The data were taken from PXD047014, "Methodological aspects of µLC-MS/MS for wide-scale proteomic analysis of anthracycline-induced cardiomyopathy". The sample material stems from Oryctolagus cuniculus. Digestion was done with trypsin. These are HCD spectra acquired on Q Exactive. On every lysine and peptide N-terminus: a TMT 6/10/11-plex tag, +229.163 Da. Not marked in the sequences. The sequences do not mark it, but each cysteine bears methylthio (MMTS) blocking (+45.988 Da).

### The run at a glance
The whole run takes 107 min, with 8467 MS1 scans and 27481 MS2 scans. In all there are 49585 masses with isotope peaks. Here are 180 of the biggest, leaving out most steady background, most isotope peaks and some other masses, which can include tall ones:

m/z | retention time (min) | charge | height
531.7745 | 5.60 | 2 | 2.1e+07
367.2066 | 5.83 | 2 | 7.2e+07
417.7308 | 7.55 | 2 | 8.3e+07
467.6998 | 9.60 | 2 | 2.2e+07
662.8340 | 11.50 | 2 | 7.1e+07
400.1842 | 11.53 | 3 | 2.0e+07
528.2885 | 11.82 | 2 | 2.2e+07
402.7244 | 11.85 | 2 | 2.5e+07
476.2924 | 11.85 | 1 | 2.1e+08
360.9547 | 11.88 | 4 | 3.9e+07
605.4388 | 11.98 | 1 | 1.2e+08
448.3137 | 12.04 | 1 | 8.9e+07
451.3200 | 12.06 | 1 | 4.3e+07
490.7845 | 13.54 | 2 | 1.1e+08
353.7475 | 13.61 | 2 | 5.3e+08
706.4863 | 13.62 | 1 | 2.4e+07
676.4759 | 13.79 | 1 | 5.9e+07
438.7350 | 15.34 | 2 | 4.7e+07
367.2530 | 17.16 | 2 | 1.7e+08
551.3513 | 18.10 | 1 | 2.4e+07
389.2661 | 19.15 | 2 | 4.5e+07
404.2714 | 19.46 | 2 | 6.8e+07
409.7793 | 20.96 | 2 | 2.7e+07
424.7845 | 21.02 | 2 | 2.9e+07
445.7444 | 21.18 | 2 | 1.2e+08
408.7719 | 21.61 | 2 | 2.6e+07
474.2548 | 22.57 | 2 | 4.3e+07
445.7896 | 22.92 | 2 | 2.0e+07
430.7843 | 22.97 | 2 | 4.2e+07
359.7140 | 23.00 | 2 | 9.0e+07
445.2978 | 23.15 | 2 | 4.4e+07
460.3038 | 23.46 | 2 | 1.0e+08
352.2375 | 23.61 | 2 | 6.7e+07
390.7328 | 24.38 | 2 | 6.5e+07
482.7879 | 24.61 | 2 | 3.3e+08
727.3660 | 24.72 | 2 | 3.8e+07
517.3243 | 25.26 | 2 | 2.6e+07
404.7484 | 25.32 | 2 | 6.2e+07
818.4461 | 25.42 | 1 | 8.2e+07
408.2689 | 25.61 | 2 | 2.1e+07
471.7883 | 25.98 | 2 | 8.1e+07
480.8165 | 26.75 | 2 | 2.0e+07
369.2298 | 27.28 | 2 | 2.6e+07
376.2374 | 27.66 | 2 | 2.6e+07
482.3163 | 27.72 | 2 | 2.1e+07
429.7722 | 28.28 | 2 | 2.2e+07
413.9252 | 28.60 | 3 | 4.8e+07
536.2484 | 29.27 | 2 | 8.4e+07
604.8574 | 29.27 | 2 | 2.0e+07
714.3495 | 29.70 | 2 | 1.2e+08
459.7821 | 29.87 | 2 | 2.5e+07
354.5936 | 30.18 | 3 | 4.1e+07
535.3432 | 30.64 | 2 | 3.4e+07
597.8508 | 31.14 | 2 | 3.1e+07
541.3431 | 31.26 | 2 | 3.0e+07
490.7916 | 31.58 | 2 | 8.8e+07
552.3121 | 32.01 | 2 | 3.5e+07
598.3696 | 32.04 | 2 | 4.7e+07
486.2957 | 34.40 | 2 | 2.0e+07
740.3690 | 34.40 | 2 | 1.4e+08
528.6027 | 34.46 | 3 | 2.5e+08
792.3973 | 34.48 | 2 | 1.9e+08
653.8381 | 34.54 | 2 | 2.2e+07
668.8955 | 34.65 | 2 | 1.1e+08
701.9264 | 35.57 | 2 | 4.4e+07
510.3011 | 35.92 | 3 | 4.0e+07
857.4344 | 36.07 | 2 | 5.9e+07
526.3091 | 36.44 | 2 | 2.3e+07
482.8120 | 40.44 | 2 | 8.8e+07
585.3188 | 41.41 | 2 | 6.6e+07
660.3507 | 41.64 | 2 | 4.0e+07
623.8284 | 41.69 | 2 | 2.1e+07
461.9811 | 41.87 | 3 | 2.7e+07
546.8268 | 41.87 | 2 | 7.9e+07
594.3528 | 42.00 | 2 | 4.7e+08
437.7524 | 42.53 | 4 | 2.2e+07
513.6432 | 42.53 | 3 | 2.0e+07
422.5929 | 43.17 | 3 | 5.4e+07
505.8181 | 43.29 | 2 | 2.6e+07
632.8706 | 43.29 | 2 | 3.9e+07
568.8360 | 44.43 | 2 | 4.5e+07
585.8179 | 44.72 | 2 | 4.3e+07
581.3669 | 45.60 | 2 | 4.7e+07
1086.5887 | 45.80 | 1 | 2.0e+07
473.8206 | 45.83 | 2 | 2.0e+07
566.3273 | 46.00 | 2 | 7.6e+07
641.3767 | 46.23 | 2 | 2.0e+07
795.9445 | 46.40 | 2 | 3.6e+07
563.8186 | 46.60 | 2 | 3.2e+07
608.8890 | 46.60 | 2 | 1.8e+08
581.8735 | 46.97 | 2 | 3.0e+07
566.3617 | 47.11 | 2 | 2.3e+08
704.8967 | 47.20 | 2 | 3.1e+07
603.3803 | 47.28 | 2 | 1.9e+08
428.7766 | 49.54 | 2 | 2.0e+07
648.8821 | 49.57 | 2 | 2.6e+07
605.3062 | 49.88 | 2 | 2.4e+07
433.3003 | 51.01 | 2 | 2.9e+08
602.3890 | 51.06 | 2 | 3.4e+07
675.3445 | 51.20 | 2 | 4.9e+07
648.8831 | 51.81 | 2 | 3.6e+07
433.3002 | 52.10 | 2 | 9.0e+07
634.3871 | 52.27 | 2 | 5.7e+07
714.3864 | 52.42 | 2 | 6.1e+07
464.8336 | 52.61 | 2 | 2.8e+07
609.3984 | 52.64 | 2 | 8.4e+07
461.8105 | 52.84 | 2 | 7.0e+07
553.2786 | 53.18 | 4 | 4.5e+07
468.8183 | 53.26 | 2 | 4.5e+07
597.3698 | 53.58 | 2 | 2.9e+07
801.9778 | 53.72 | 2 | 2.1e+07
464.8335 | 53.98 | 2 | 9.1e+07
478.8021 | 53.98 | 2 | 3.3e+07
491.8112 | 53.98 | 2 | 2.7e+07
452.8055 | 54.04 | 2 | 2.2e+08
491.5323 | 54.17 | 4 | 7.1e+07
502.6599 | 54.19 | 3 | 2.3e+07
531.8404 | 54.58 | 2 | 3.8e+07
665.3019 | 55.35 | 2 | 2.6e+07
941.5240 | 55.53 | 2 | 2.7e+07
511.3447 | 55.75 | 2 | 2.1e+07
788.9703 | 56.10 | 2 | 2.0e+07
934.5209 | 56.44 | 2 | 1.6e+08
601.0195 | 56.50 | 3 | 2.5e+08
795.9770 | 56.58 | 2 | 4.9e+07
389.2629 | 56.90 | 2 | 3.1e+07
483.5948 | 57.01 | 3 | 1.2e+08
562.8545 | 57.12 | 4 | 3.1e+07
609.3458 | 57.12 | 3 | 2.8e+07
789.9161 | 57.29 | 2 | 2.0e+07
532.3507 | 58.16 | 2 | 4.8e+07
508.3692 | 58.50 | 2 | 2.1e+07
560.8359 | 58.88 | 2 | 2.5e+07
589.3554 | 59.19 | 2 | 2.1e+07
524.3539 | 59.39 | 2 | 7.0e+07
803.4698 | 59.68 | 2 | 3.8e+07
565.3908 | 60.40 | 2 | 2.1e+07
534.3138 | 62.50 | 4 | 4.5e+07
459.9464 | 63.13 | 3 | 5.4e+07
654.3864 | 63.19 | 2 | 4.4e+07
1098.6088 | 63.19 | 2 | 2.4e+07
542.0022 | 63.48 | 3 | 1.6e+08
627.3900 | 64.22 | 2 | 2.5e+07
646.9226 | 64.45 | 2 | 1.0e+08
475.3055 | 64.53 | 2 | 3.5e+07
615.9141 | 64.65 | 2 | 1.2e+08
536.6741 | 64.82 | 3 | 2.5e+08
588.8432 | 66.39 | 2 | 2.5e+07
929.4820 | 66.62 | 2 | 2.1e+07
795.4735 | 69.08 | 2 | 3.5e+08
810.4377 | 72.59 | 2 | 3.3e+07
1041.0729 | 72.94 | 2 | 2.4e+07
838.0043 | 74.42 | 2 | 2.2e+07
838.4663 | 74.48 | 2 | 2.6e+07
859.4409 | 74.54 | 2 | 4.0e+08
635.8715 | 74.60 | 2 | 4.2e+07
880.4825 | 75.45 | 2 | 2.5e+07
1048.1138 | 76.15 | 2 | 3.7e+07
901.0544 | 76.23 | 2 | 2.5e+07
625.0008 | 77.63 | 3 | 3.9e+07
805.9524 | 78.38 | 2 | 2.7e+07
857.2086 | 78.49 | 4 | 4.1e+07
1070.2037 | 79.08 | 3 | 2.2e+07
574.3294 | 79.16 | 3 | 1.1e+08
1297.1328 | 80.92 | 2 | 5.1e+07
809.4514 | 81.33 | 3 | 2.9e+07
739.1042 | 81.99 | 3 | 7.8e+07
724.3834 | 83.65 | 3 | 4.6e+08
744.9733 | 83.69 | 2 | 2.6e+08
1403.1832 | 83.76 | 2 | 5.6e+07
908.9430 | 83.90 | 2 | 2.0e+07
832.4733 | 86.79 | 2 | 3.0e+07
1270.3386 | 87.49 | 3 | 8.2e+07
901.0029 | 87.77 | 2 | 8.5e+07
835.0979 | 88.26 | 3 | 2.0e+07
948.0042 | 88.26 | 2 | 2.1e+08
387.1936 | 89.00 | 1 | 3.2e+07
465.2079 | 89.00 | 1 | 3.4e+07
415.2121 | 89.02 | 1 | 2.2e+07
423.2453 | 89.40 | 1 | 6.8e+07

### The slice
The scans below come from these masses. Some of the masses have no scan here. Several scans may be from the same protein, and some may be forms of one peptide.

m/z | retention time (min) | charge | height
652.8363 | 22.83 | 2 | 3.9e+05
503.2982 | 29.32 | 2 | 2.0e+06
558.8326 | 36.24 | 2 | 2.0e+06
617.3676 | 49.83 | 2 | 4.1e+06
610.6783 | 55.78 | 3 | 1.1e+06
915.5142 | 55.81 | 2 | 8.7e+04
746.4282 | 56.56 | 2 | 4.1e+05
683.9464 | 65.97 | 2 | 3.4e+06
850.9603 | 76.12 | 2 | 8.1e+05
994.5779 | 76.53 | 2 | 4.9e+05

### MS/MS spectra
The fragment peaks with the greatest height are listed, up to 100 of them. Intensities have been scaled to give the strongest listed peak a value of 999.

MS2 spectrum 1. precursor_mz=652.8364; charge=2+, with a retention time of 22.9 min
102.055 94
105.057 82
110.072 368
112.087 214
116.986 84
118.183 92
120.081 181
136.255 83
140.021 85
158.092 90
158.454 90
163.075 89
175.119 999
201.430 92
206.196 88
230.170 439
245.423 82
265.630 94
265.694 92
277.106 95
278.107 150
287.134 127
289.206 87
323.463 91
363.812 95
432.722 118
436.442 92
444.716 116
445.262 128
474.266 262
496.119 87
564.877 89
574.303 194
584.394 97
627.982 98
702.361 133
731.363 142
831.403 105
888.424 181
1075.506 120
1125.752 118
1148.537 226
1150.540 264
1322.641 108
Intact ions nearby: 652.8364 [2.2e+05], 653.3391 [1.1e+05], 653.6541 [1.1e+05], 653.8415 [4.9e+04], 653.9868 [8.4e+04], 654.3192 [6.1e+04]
Candidate: SQEQEGLER
Confidence in the match: 99%
From: Apoptotic chromatin condensation inducer in the nucleus (ACIN1, G1SFW9)
Identified fragments:
  175.119 y1 +R
  474.266 y4 +GLE
  731.363 y6 +QE
  445.262 b2 +SQ
  574.303 b3 +E
  702.361 b4 +Q
  831.403 b5 +E
  888.424 b6 +G
  158.092 y1-NH3
  287.134 y2-NH3
  289.206 a1
  102.055 imm. E
  112.087 imm. R-NH3
  230.170 tag ion

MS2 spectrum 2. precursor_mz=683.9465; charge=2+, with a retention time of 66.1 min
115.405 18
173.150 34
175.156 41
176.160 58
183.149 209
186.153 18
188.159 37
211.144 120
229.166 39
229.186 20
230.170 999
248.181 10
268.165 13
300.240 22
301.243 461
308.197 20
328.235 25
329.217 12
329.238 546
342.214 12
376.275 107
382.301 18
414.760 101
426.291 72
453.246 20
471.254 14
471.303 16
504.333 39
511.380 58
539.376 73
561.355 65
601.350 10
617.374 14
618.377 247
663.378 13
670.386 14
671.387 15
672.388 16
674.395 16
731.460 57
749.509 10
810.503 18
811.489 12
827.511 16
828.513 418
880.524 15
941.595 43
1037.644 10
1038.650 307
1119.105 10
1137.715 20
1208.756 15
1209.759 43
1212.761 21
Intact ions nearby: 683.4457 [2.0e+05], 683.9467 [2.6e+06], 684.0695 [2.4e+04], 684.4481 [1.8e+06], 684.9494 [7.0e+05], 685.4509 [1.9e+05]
Candidate: VPLPIGGQK
Confidence in the match: 99%
From: Alpha-sarcoglycan (SGCA, Q28686)
Identified fragments:
  376.275 y1 +K
  504.333 y2 +Q
  561.355 y3 +G
  618.377 y4 +G
  731.460 y5 +I
  828.513 y6 +P
  414.760 y6++
  941.595 y7 +L
  471.303 y7++
  1038.650 y8 +P
  329.238 b1 +V
  426.291 b2 +P
  539.376 b3 +L
  749.509 b5 +PI
  601.350 y4-NH3
  811.489 y6-NH3
  301.243 a1
  511.380 a3
  183.149 internal PL-CO
  211.144 internal PL
  268.165 internal PIG
  308.197 internal PLP
  453.246 internal PIGGQ
  230.170 tag ion

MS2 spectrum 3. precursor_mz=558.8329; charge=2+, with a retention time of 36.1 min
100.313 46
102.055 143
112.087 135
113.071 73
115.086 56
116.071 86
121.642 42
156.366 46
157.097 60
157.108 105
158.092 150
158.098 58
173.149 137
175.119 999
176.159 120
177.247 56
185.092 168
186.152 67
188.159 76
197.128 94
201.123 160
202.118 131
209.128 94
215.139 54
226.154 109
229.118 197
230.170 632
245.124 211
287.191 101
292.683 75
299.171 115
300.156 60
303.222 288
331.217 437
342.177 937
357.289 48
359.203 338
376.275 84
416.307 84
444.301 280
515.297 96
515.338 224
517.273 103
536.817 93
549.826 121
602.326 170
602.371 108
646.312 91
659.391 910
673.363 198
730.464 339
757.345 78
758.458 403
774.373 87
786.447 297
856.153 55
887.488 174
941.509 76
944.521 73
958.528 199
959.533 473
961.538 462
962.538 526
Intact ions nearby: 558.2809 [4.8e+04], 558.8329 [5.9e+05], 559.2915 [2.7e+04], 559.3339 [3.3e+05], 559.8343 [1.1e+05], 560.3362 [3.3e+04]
Candidate: TLASGVPSR
Confidence in the match: 99%
From: IgM light chain (A0A1Y1B9K3)
Identified fragments:
  175.119 y1 +R
  359.203 y3 +PS
  515.297 y5 +GV
  602.326 y6 +S
  673.363 y7 +A
  786.447 y8 +L
  331.217 b1 +T
  444.301 b2 +L
  515.338 b3 +A
  602.371 b4 +S
  659.391 b5 +G
  758.458 b6 +V
  157.108 y1-H2O
  158.092 y1-NH3
  245.124 y2-NH3
  342.177 y3-NH3
  303.222 a1
  416.307 a2
  730.464 a6
  549.826 precursor-H2O++
  157.097 internal GV
  185.092 internal PS
  197.128 internal VP
  112.087 imm. R-NH3
  230.170 tag ion

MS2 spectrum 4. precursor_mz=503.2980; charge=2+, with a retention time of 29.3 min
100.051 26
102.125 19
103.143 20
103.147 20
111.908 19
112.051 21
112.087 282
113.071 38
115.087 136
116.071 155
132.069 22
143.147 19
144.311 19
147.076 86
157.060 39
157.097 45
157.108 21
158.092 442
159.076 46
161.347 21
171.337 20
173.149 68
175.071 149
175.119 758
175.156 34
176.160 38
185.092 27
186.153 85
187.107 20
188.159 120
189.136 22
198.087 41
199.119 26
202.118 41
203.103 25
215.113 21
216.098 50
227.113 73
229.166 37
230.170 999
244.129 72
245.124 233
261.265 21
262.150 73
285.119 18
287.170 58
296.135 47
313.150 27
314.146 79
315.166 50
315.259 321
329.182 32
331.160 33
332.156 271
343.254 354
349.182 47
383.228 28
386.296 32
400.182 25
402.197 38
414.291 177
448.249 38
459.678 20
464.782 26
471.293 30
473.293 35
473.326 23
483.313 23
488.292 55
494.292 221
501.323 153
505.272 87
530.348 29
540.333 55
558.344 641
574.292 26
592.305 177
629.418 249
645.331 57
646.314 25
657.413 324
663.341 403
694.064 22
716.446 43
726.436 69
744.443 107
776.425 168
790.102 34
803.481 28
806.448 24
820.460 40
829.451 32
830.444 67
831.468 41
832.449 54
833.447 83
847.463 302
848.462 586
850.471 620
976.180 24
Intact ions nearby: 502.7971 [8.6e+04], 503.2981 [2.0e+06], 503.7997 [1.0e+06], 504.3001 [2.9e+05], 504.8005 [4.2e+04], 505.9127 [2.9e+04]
Candidate: LASGVSSR
Confidence in the match: 99%
From: a variant or close relative of IgM light chain (A0A1Y1B9K3)
Identified fragments:
  175.119 y1 +R
  262.150 y2 +S
  349.182 y3 +S
  448.249 y4 +V
  505.272 y5 +G
  592.305 y6 +S
  663.341 y7 +A
  343.254 b1 +L
  414.291 b2 +A
  501.323 b3 +S
  558.344 b4 +G
  657.413 b5 +V
  744.443 b6 +S
  831.468 b7 +S
  157.108 y1-H2O
  158.092 y1-NH3
  245.124 y2-NH3
  332.156 y3-NH3
  574.292 y6-H2O
  645.331 y7-H2O
  646.314 y7-NH3
  483.313 b3-H2O
  540.333 b4-H2O
  726.436 b6-H2O
  315.259 a1
  386.296 a2
  473.326 a3
  530.348 a4
  629.418 a5
  716.446 a6
  803.481 a7
  494.292 precursor-H2O++
  147.076 internal SS-CO
  157.060 internal SS-H2O
  157.097 internal GV
  159.076 internal AS
  175.071 internal SS
  187.107 internal VS
  198.087 internal ASG-H2O
  216.098 internal ASG
  244.129 internal SGV
  315.166 internal ASGV
  331.160 internal SGVS
  112.087 imm. R-NH3
  230.170 tag ion

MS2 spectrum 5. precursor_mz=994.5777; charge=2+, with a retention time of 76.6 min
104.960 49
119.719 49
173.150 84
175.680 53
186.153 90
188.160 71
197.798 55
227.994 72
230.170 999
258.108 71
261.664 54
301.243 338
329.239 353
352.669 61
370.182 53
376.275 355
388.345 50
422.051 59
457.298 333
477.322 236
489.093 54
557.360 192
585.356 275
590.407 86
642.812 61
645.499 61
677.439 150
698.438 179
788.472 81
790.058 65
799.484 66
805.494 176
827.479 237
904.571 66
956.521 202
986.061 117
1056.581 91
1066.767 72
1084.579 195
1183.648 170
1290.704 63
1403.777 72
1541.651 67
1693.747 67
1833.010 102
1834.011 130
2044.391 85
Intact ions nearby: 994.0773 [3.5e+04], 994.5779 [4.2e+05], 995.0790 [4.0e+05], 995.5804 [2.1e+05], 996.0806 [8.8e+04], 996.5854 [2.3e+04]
Candidate: VQQLEEQVQSLTK
Confidence in the match: 99%
From: EMILIN-1 (EMILIN1, G1SRW4)
Identified fragments:
  376.275 y1 +K
  477.322 y2 +T
  590.407 y3 +L
  677.439 y4 +S
  805.494 y5 +Q
  904.571 y6 +V
  1290.704 y9 +EEQ
  1403.777 y10 +L
  329.239 b1 +V
  457.298 b2 +Q
  585.356 b3 +Q
  698.438 b4 +L
  827.479 b5 +E
  956.521 b6 +E
  1084.579 b7 +Q
  1183.648 b8 +V
  788.472 y5-NH3
  301.243 a1
  557.360 a3
  799.484 a5
  1056.581 a7
  986.061 precursor-NH3++
  258.108 internal EQ
  230.170 tag ion

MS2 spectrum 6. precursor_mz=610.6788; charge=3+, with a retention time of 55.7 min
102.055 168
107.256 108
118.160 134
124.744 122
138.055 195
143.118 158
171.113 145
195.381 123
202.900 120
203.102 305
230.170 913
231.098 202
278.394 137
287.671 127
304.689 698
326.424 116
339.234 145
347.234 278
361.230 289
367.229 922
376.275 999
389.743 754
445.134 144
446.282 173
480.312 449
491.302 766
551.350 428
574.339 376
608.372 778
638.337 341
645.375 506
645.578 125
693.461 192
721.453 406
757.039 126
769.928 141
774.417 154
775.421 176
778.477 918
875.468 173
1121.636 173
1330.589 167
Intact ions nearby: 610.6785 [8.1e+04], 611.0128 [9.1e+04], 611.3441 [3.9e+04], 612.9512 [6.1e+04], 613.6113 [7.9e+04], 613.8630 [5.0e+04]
Candidate: HLAGLGLTEAM[+15.9949]DK
Confidence in the match: 99%
From: Serpin H1 (SERPINH1, G1TV79)
Identified fragments:
  376.275 y1 +K
  491.302 y2 +D
  638.337 y3 +M[+15.9949]
  367.229 b1 +H
  480.312 b2 +L
  551.350 b3 +A
  608.372 b4 +G
  304.689 b4++
  721.453 b5 +L
  361.230 b5++
  778.477 b6 +G
  389.743 b6++
  446.282 b7++ +L
  574.339 y3-CH4SO
  645.375 y4-CH4SO
  774.417 y5-CH4SO
  875.468 y6-CH4SO
  339.234 a1
  693.461 a5
  143.118 internal GL-CO
  171.113 internal GL
  203.102 internal TE-CO
  231.098 internal TE
  102.055 imm. E
  230.170 tag ion

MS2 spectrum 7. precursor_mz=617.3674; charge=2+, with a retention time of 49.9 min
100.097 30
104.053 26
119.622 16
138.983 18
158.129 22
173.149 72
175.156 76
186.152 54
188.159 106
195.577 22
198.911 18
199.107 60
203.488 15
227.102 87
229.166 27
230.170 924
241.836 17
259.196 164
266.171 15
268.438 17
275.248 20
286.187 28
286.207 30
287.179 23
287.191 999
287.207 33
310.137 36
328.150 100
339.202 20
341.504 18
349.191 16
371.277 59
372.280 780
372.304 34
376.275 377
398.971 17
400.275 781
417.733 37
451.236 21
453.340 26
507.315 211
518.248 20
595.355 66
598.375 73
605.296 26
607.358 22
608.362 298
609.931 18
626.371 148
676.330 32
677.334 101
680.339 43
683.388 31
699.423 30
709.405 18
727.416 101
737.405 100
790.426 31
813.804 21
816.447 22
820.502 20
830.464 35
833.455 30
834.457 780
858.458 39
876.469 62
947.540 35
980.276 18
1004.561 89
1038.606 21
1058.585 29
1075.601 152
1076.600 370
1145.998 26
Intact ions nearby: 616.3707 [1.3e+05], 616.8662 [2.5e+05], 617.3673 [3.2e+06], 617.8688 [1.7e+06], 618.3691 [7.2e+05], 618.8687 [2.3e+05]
Candidate: GLPETMK
Confidence in the match: 99%
From: Glutathione S-transferase (GSTM2, A0A5F9CEG5)
Identified fragments:
  376.275 y1 +K
  507.315 y2 +M
  608.362 y3 +T
  737.405 y4 +E
  834.457 y5 +P
  417.733 y5++
  947.540 y6 +L
  287.191 b1 +G
  400.275 b2 +L
  626.371 b4 +PE
  727.416 b5 +T
  858.458 b6 +M
  816.447 y5-H2O
  709.405 b5-H2O
  259.196 a1
  372.280 a2
  598.375 a4
  699.423 a5
  830.464 a6
  199.107 internal PE-CO
  227.102 internal PE
  310.137 internal PET-H2O
  328.150 internal PET
  104.053 imm. M
  230.170 tag ion

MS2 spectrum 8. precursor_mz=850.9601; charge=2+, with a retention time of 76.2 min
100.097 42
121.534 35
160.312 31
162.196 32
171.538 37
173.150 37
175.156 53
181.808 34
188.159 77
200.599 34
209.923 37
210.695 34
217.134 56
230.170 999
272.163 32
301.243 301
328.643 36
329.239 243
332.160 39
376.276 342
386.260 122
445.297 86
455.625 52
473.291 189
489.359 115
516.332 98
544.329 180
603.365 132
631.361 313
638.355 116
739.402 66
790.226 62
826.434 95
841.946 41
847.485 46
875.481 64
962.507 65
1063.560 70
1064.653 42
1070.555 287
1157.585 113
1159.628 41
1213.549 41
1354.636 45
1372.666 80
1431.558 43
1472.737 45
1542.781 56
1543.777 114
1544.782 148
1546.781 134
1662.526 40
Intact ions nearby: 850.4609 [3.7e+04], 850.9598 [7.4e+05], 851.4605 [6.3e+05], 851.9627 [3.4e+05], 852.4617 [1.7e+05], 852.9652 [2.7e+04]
Candidate: VGSASPFSTCLK
Confidence in the match: 99%
From: Alpha-sarcoglycan (SGCA, Q28686)
Identified fragments:
  376.276 y1 +K
  489.359 y2 +L
  638.355 y3 +C
  739.402 y4 +T
  826.434 y5 +S
  1070.555 y7 +PF
  1157.585 y8 +S
  1372.666 y11 +GSA
  329.239 b1 +V
  386.260 b2 +G
  473.291 b3 +S
  544.329 b4 +A
  631.361 b5 +S
  875.481 b7 +PF
  962.507 b8 +S
  1063.560 b9 +T
  301.243 a1
  445.297 a3
  516.332 a4
  603.365 a5
  847.485 a7
  841.946 precursor-H2O++
  332.160 internal SPF
  230.170 tag ion

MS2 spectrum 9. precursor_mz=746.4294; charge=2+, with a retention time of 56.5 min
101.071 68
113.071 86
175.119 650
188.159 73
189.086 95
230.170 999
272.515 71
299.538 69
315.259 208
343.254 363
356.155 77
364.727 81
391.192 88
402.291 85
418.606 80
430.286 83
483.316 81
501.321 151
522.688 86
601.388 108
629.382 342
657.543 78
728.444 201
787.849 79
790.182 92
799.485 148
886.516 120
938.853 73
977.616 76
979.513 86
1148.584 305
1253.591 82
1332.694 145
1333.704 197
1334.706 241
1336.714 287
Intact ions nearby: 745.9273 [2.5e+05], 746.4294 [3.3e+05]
Candidate: LSAQVASLTSER with an M+1 precursor
Confidence in the match: 90%
From: Nuclear mitotic apparatus protein 1 (NUMA1, G1U6N8)
Identified fragments:
  175.119 y1 +R
  391.192 y3 +SE
  1148.584 y11
  343.254 b1 +L
  430.286 b2 +S
  501.321 b3 +A
  629.382 b4 +Q
  728.444 b5 +V
  799.485 b6 +A
  886.516 b7 +S
  483.316 b3-H2O
  315.259 a1
  402.291 a2
  601.388 a4
  189.086 internal TS
  101.071 imm. Q
  230.170 tag ion

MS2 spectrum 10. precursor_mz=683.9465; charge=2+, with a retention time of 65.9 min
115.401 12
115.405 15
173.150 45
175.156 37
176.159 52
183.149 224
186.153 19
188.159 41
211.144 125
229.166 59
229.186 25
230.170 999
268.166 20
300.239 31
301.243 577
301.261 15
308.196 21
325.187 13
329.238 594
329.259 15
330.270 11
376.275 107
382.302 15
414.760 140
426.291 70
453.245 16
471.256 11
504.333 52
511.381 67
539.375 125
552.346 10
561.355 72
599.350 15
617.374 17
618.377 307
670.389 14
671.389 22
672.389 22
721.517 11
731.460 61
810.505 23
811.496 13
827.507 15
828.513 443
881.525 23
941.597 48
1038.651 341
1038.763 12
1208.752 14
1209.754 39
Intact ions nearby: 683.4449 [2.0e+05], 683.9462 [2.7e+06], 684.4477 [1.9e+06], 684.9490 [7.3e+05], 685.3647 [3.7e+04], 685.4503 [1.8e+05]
Same precursor as scan 2 and at about the same time. Recurring here: scan 2's y2, y3, y4, y5, y6, y6++, y7 and y8.
Candidate: VPLPIGGQK
Confidence in the match: 99%
From: Alpha-sarcoglycan (SGCA, Q28686)
Identified fragments:
  376.275 y1 +K
  504.333 y2 +Q
  561.355 y3 +G
  618.377 y4 +G
  731.460 y5 +I
  828.513 y6 +P
  414.760 y6++
  941.597 y7 +L
  1038.651 y8 +P
  329.238 b1 +V
  426.291 b2 +P
  539.375 b3 +L
  301.243 a1
  511.381 a3
  183.149 internal PL-CO
  211.144 internal PL
  268.166 internal PIG
  308.196 internal PLP
  325.187 internal PIGG
  453.245 internal PIGGQ
  230.170 tag ion

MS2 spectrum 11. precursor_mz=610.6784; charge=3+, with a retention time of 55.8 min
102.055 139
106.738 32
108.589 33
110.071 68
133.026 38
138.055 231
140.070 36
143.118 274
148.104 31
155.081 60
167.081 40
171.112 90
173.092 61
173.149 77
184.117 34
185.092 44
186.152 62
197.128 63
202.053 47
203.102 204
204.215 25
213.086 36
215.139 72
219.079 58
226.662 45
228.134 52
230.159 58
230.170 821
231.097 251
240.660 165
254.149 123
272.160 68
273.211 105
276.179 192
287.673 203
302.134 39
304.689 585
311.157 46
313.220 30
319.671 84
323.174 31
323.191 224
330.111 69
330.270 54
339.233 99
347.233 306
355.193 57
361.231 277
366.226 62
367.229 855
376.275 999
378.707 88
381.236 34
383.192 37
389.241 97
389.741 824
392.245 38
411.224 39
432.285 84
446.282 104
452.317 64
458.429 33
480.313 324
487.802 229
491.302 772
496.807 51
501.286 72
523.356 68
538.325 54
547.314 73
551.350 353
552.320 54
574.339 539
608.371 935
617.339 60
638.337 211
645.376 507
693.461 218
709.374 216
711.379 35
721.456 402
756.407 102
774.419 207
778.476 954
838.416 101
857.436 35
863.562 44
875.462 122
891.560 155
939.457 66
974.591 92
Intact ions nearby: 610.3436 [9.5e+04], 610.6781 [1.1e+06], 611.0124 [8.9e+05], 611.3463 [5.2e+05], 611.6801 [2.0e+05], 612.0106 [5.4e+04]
Same precursor as scan 6 and at about the same time. Recurring here: scan 6's b5, b5++, b6, b6++, b7++, y1, y2 and y3.
Candidate: HLAGLGLTEAM[+15.9949]DK
Confidence in the match: 99%
From: Serpin H1 (SERPINH1, G1TV79)
Identified fragments:
  376.275 y1 +K
  491.302 y2 +D
  638.337 y3 +M[+15.9949]
  319.671 y3++
  709.374 y4 +A
  355.193 y4++
  838.416 y5 +E
  939.457 y6 +T
  367.229 b1 +H
  184.117 b1++
  480.313 b2 +L
  240.660 b2++
  551.350 b3 +A
  276.179 b3++
  608.371 b4 +G
  304.689 b4++
  721.456 b5 +L
  361.231 b5++
  778.476 b6 +G
  389.741 b6++
  891.560 b7 +L
  446.282 b7++
  496.807 b8++ +T
  574.339 y3-CH4SO
  287.673 y3-CH4SO++
  311.157 y3-NH3++
  645.376 y4-CH4SO
  323.191 y4-CH4SO++
  774.419 y5-CH4SO
  875.462 y6-CH4SO
  974.591 b8-H2O
  487.802 b8-H2O++
  552.320 b9-H2O++
  339.233 a1
  452.317 a2
  523.356 a3
  693.461 a5
  863.562 a7
  143.118 internal GL-CO
  171.112 internal GL
  197.128 internal LT-H2O
  203.102 internal TE-CO
  213.086 internal TE-H2O
  215.139 internal LT
  219.079 internal AM[+15.9949]
  228.134 internal GLG
  231.097 internal TE
  254.149 internal GLT-H2O
  272.160 internal GLT
  302.134 internal TEA
  102.055 imm. E
  110.071 imm. H
  230.170 tag ion

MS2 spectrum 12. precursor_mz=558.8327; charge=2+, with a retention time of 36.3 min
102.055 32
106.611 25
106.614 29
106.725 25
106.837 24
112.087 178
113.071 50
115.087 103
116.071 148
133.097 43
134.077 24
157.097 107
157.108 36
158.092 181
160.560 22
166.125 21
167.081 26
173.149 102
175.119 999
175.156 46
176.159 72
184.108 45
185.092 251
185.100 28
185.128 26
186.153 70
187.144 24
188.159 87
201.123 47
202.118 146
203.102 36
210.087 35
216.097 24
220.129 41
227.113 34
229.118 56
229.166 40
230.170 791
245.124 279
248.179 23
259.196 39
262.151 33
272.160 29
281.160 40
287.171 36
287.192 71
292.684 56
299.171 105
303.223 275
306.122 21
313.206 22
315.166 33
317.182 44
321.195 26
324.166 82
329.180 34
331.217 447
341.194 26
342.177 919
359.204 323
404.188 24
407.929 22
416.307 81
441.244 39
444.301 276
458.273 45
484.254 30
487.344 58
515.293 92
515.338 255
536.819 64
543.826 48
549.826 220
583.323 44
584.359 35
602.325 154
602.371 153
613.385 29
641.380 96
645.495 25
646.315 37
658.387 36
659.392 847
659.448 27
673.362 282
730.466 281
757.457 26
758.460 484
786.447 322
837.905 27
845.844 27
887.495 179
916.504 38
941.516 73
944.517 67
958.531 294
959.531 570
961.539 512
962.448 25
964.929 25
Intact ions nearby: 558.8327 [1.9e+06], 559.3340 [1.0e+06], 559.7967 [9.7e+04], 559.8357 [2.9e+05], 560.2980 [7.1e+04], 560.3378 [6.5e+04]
The same precursor as scan 3 and at about the same time. Shared peaks include that scan's b5, b6, y1, y3, y5, y6, y7 and y8.
Candidate: TLASGVPSR
Confidence in the match: 99%
From: IgM light chain (A0A1Y1B9K3)
Identified fragments:
  175.119 y1 +R
  262.151 y2 +S
  359.204 y3 +P
  458.273 y4 +V
  515.293 y5 +G
  602.325 y6 +S
  673.362 y7 +A
  786.447 y8 +L
  331.217 b1 +T
  444.301 b2 +L
  515.338 b3 +A
  602.371 b4 +S
  659.392 b5 +G
  758.460 b6 +V
  157.108 y1-H2O
  158.092 y1-NH3
  245.124 y2-NH3
  341.194 y3-H2O
  342.177 y3-NH3
  441.244 y4-NH3
  584.359 b4-H2O
  641.380 b5-H2O
  303.223 a1
  416.307 a2
  487.344 a3
  730.466 a6
  549.826 precursor-H2O++
  157.097 internal GV
  167.081 internal PS-H2O
  185.092 internal PS
  185.128 internal LA
  216.097 internal ASG
  272.160 internal LAS
  315.166 internal ASGV
  329.180 internal LASG
  112.087 imm. R-NH3
  230.170 tag ion

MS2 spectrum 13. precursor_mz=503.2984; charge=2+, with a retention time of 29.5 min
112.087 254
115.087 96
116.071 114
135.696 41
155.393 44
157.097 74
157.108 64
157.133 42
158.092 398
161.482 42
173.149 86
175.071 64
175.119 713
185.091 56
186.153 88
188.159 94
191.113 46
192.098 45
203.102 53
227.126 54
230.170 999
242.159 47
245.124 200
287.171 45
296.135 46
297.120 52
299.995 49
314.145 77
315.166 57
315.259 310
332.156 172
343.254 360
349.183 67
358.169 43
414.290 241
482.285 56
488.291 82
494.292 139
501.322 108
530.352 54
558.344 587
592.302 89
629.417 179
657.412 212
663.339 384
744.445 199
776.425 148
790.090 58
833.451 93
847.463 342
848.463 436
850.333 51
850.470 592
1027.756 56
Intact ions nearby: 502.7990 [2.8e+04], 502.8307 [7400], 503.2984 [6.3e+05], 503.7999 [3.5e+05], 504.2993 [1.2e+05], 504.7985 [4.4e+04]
The same precursor as scan 4 and at about the same time. Shared peaks include that scan's b3, b4, b5, b6, y1, y3, y6 and y7.
Candidate: LASGVSSR
Confidence in the match: 99%
From: a variant or close relative of IgM light chain (A0A1Y1B9K3)
Identified fragments:
  175.119 y1 +R
  349.183 y3 +SS
  592.302 y6 +SGV
  663.339 y7 +A
  343.254 b1 +L
  414.290 b2 +A
  501.322 b3 +S
  558.344 b4 +G
  657.412 b5 +V
  744.445 b6 +S
  157.108 y1-H2O
  158.092 y1-NH3
  245.124 y2-NH3
  332.156 y3-NH3
  315.259 a1
  530.352 a4
  629.417 a5
  494.292 precursor-H2O++
  157.097 internal GV
  175.071 internal SS
  315.166 internal ASGV
  112.087 imm. R-NH3
  230.170 tag ion

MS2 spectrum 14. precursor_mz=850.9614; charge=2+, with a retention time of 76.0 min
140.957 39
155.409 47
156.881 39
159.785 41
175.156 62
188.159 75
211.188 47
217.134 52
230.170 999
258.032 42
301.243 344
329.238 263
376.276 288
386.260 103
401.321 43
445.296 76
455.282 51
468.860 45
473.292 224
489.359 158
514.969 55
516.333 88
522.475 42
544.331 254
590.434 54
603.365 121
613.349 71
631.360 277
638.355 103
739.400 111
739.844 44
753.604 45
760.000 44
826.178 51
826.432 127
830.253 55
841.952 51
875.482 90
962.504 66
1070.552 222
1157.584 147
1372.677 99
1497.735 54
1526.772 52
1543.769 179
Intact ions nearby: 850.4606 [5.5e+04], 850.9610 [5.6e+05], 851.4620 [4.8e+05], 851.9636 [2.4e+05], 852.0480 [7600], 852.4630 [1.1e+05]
Same precursor as scan 8 and at about the same time. The peaks in common include scan 8's y1, y2, y3, y4, y5, y7, y8 and y11.
Candidate: VGSASPFSTCLK
Confidence in the match: 99%
From: Alpha-sarcoglycan (SGCA, Q28686)
Identified fragments:
  376.276 y1 +K
  489.359 y2 +L
  638.355 y3 +C
  739.400 y4 +T
  826.432 y5 +S
  1070.552 y7 +PF
  1157.584 y8 +S
  1372.677 y11 +GSA
  329.238 b1 +V
  386.260 b2 +G
  473.292 b3 +S
  544.331 b4 +A
  631.360 b5 +S
  875.482 b7 +PF
  962.504 b8 +S
  455.282 b3-H2O
  613.349 b5-H2O
  301.243 a1
  445.296 a3
  516.333 a4
  603.365 a5
  841.952 precursor-H2O++
  230.170 tag ion

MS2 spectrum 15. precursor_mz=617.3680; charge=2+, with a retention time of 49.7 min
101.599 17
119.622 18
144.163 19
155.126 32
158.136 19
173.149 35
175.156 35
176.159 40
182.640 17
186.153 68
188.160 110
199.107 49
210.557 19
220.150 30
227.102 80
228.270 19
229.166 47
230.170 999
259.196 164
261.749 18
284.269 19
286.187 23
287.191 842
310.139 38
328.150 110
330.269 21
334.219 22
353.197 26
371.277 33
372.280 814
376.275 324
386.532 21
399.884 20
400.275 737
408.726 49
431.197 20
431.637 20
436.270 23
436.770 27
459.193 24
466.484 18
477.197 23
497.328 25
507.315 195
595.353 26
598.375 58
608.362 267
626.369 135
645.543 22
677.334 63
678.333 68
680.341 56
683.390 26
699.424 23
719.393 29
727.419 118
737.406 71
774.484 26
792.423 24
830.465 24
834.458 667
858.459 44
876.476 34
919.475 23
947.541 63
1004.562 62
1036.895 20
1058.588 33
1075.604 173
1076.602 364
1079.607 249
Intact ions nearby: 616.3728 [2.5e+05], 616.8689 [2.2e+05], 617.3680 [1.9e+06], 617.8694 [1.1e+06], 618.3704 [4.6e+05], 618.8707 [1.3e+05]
Same precursor as scan 7 and at about the same time. Recurring here: that scan's b5, b6, y1, y2, y3, y4, y5 and y6.
Candidate: GLPETMK
Confidence in the match: 99%
From: Glutathione S-transferase (GSTM2, A0A5F9CEG5)
Identified fragments:
  376.275 y1 +K
  507.315 y2 +M
  608.362 y3 +T
  737.406 y4 +E
  834.458 y5 +P
  947.541 y6 +L
  287.191 b1 +G
  400.275 b2 +L
  497.328 b3 +P
  626.369 b4 +E
  727.419 b5 +T
  858.459 b6 +M
  719.393 y4-H2O
  408.726 y5-H2O++
  259.196 a1
  372.280 a2
  598.375 a4
  699.424 a5
  830.465 a6
  199.107 internal PE-CO
  227.102 internal PE
  310.139 internal PET-H2O
  328.150 internal PET
  459.193 internal PETM
  230.170 tag ion

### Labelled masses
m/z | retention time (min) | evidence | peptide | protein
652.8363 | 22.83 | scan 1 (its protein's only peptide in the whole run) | SQEQEGLER | ACIN1 (rests on one peptide)
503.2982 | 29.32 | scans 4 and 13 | LASGVSSR | a variant or close relative of IgM light chain (A0A1Y1B9K3)
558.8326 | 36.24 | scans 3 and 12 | TLASGVPSR | IgM light chain (A0A1Y1B9K3)
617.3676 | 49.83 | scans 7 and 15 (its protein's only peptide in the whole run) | GLPETMK | GSTM2 (rests on one peptide)
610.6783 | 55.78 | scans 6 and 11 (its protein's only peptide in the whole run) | HLAGLGLTEAM[+15.9949]DK | SERPINH1 (rests on one peptide)
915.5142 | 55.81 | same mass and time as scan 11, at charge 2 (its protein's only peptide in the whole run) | HLAGLGLTEAM[+15.9949]DK | SERPINH1 (rests on one peptide)
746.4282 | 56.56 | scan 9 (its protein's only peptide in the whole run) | LSAQVASLTSER with an M+1 precursor | NUMA1 (rests on one peptide)
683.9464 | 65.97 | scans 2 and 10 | VPLPIGGQK | SGCA
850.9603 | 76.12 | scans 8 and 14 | VGSASPFSTCLK | SGCA
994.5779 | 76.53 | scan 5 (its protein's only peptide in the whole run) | VQQLEEQVQSLTK | EMILIN1 (rests on one peptide)

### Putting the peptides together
- Scans 2, 8, 10 and 14: 2 peptides of Alpha-sarcoglycan (SGCA, Q28686). These scans cover residues 185-193 and 200-211 of its 387 residues.
- Scans 3, 4, 12 and 13: 2 peptides of IgM light chain (A0A1Y1B9K3) or of its close relatives.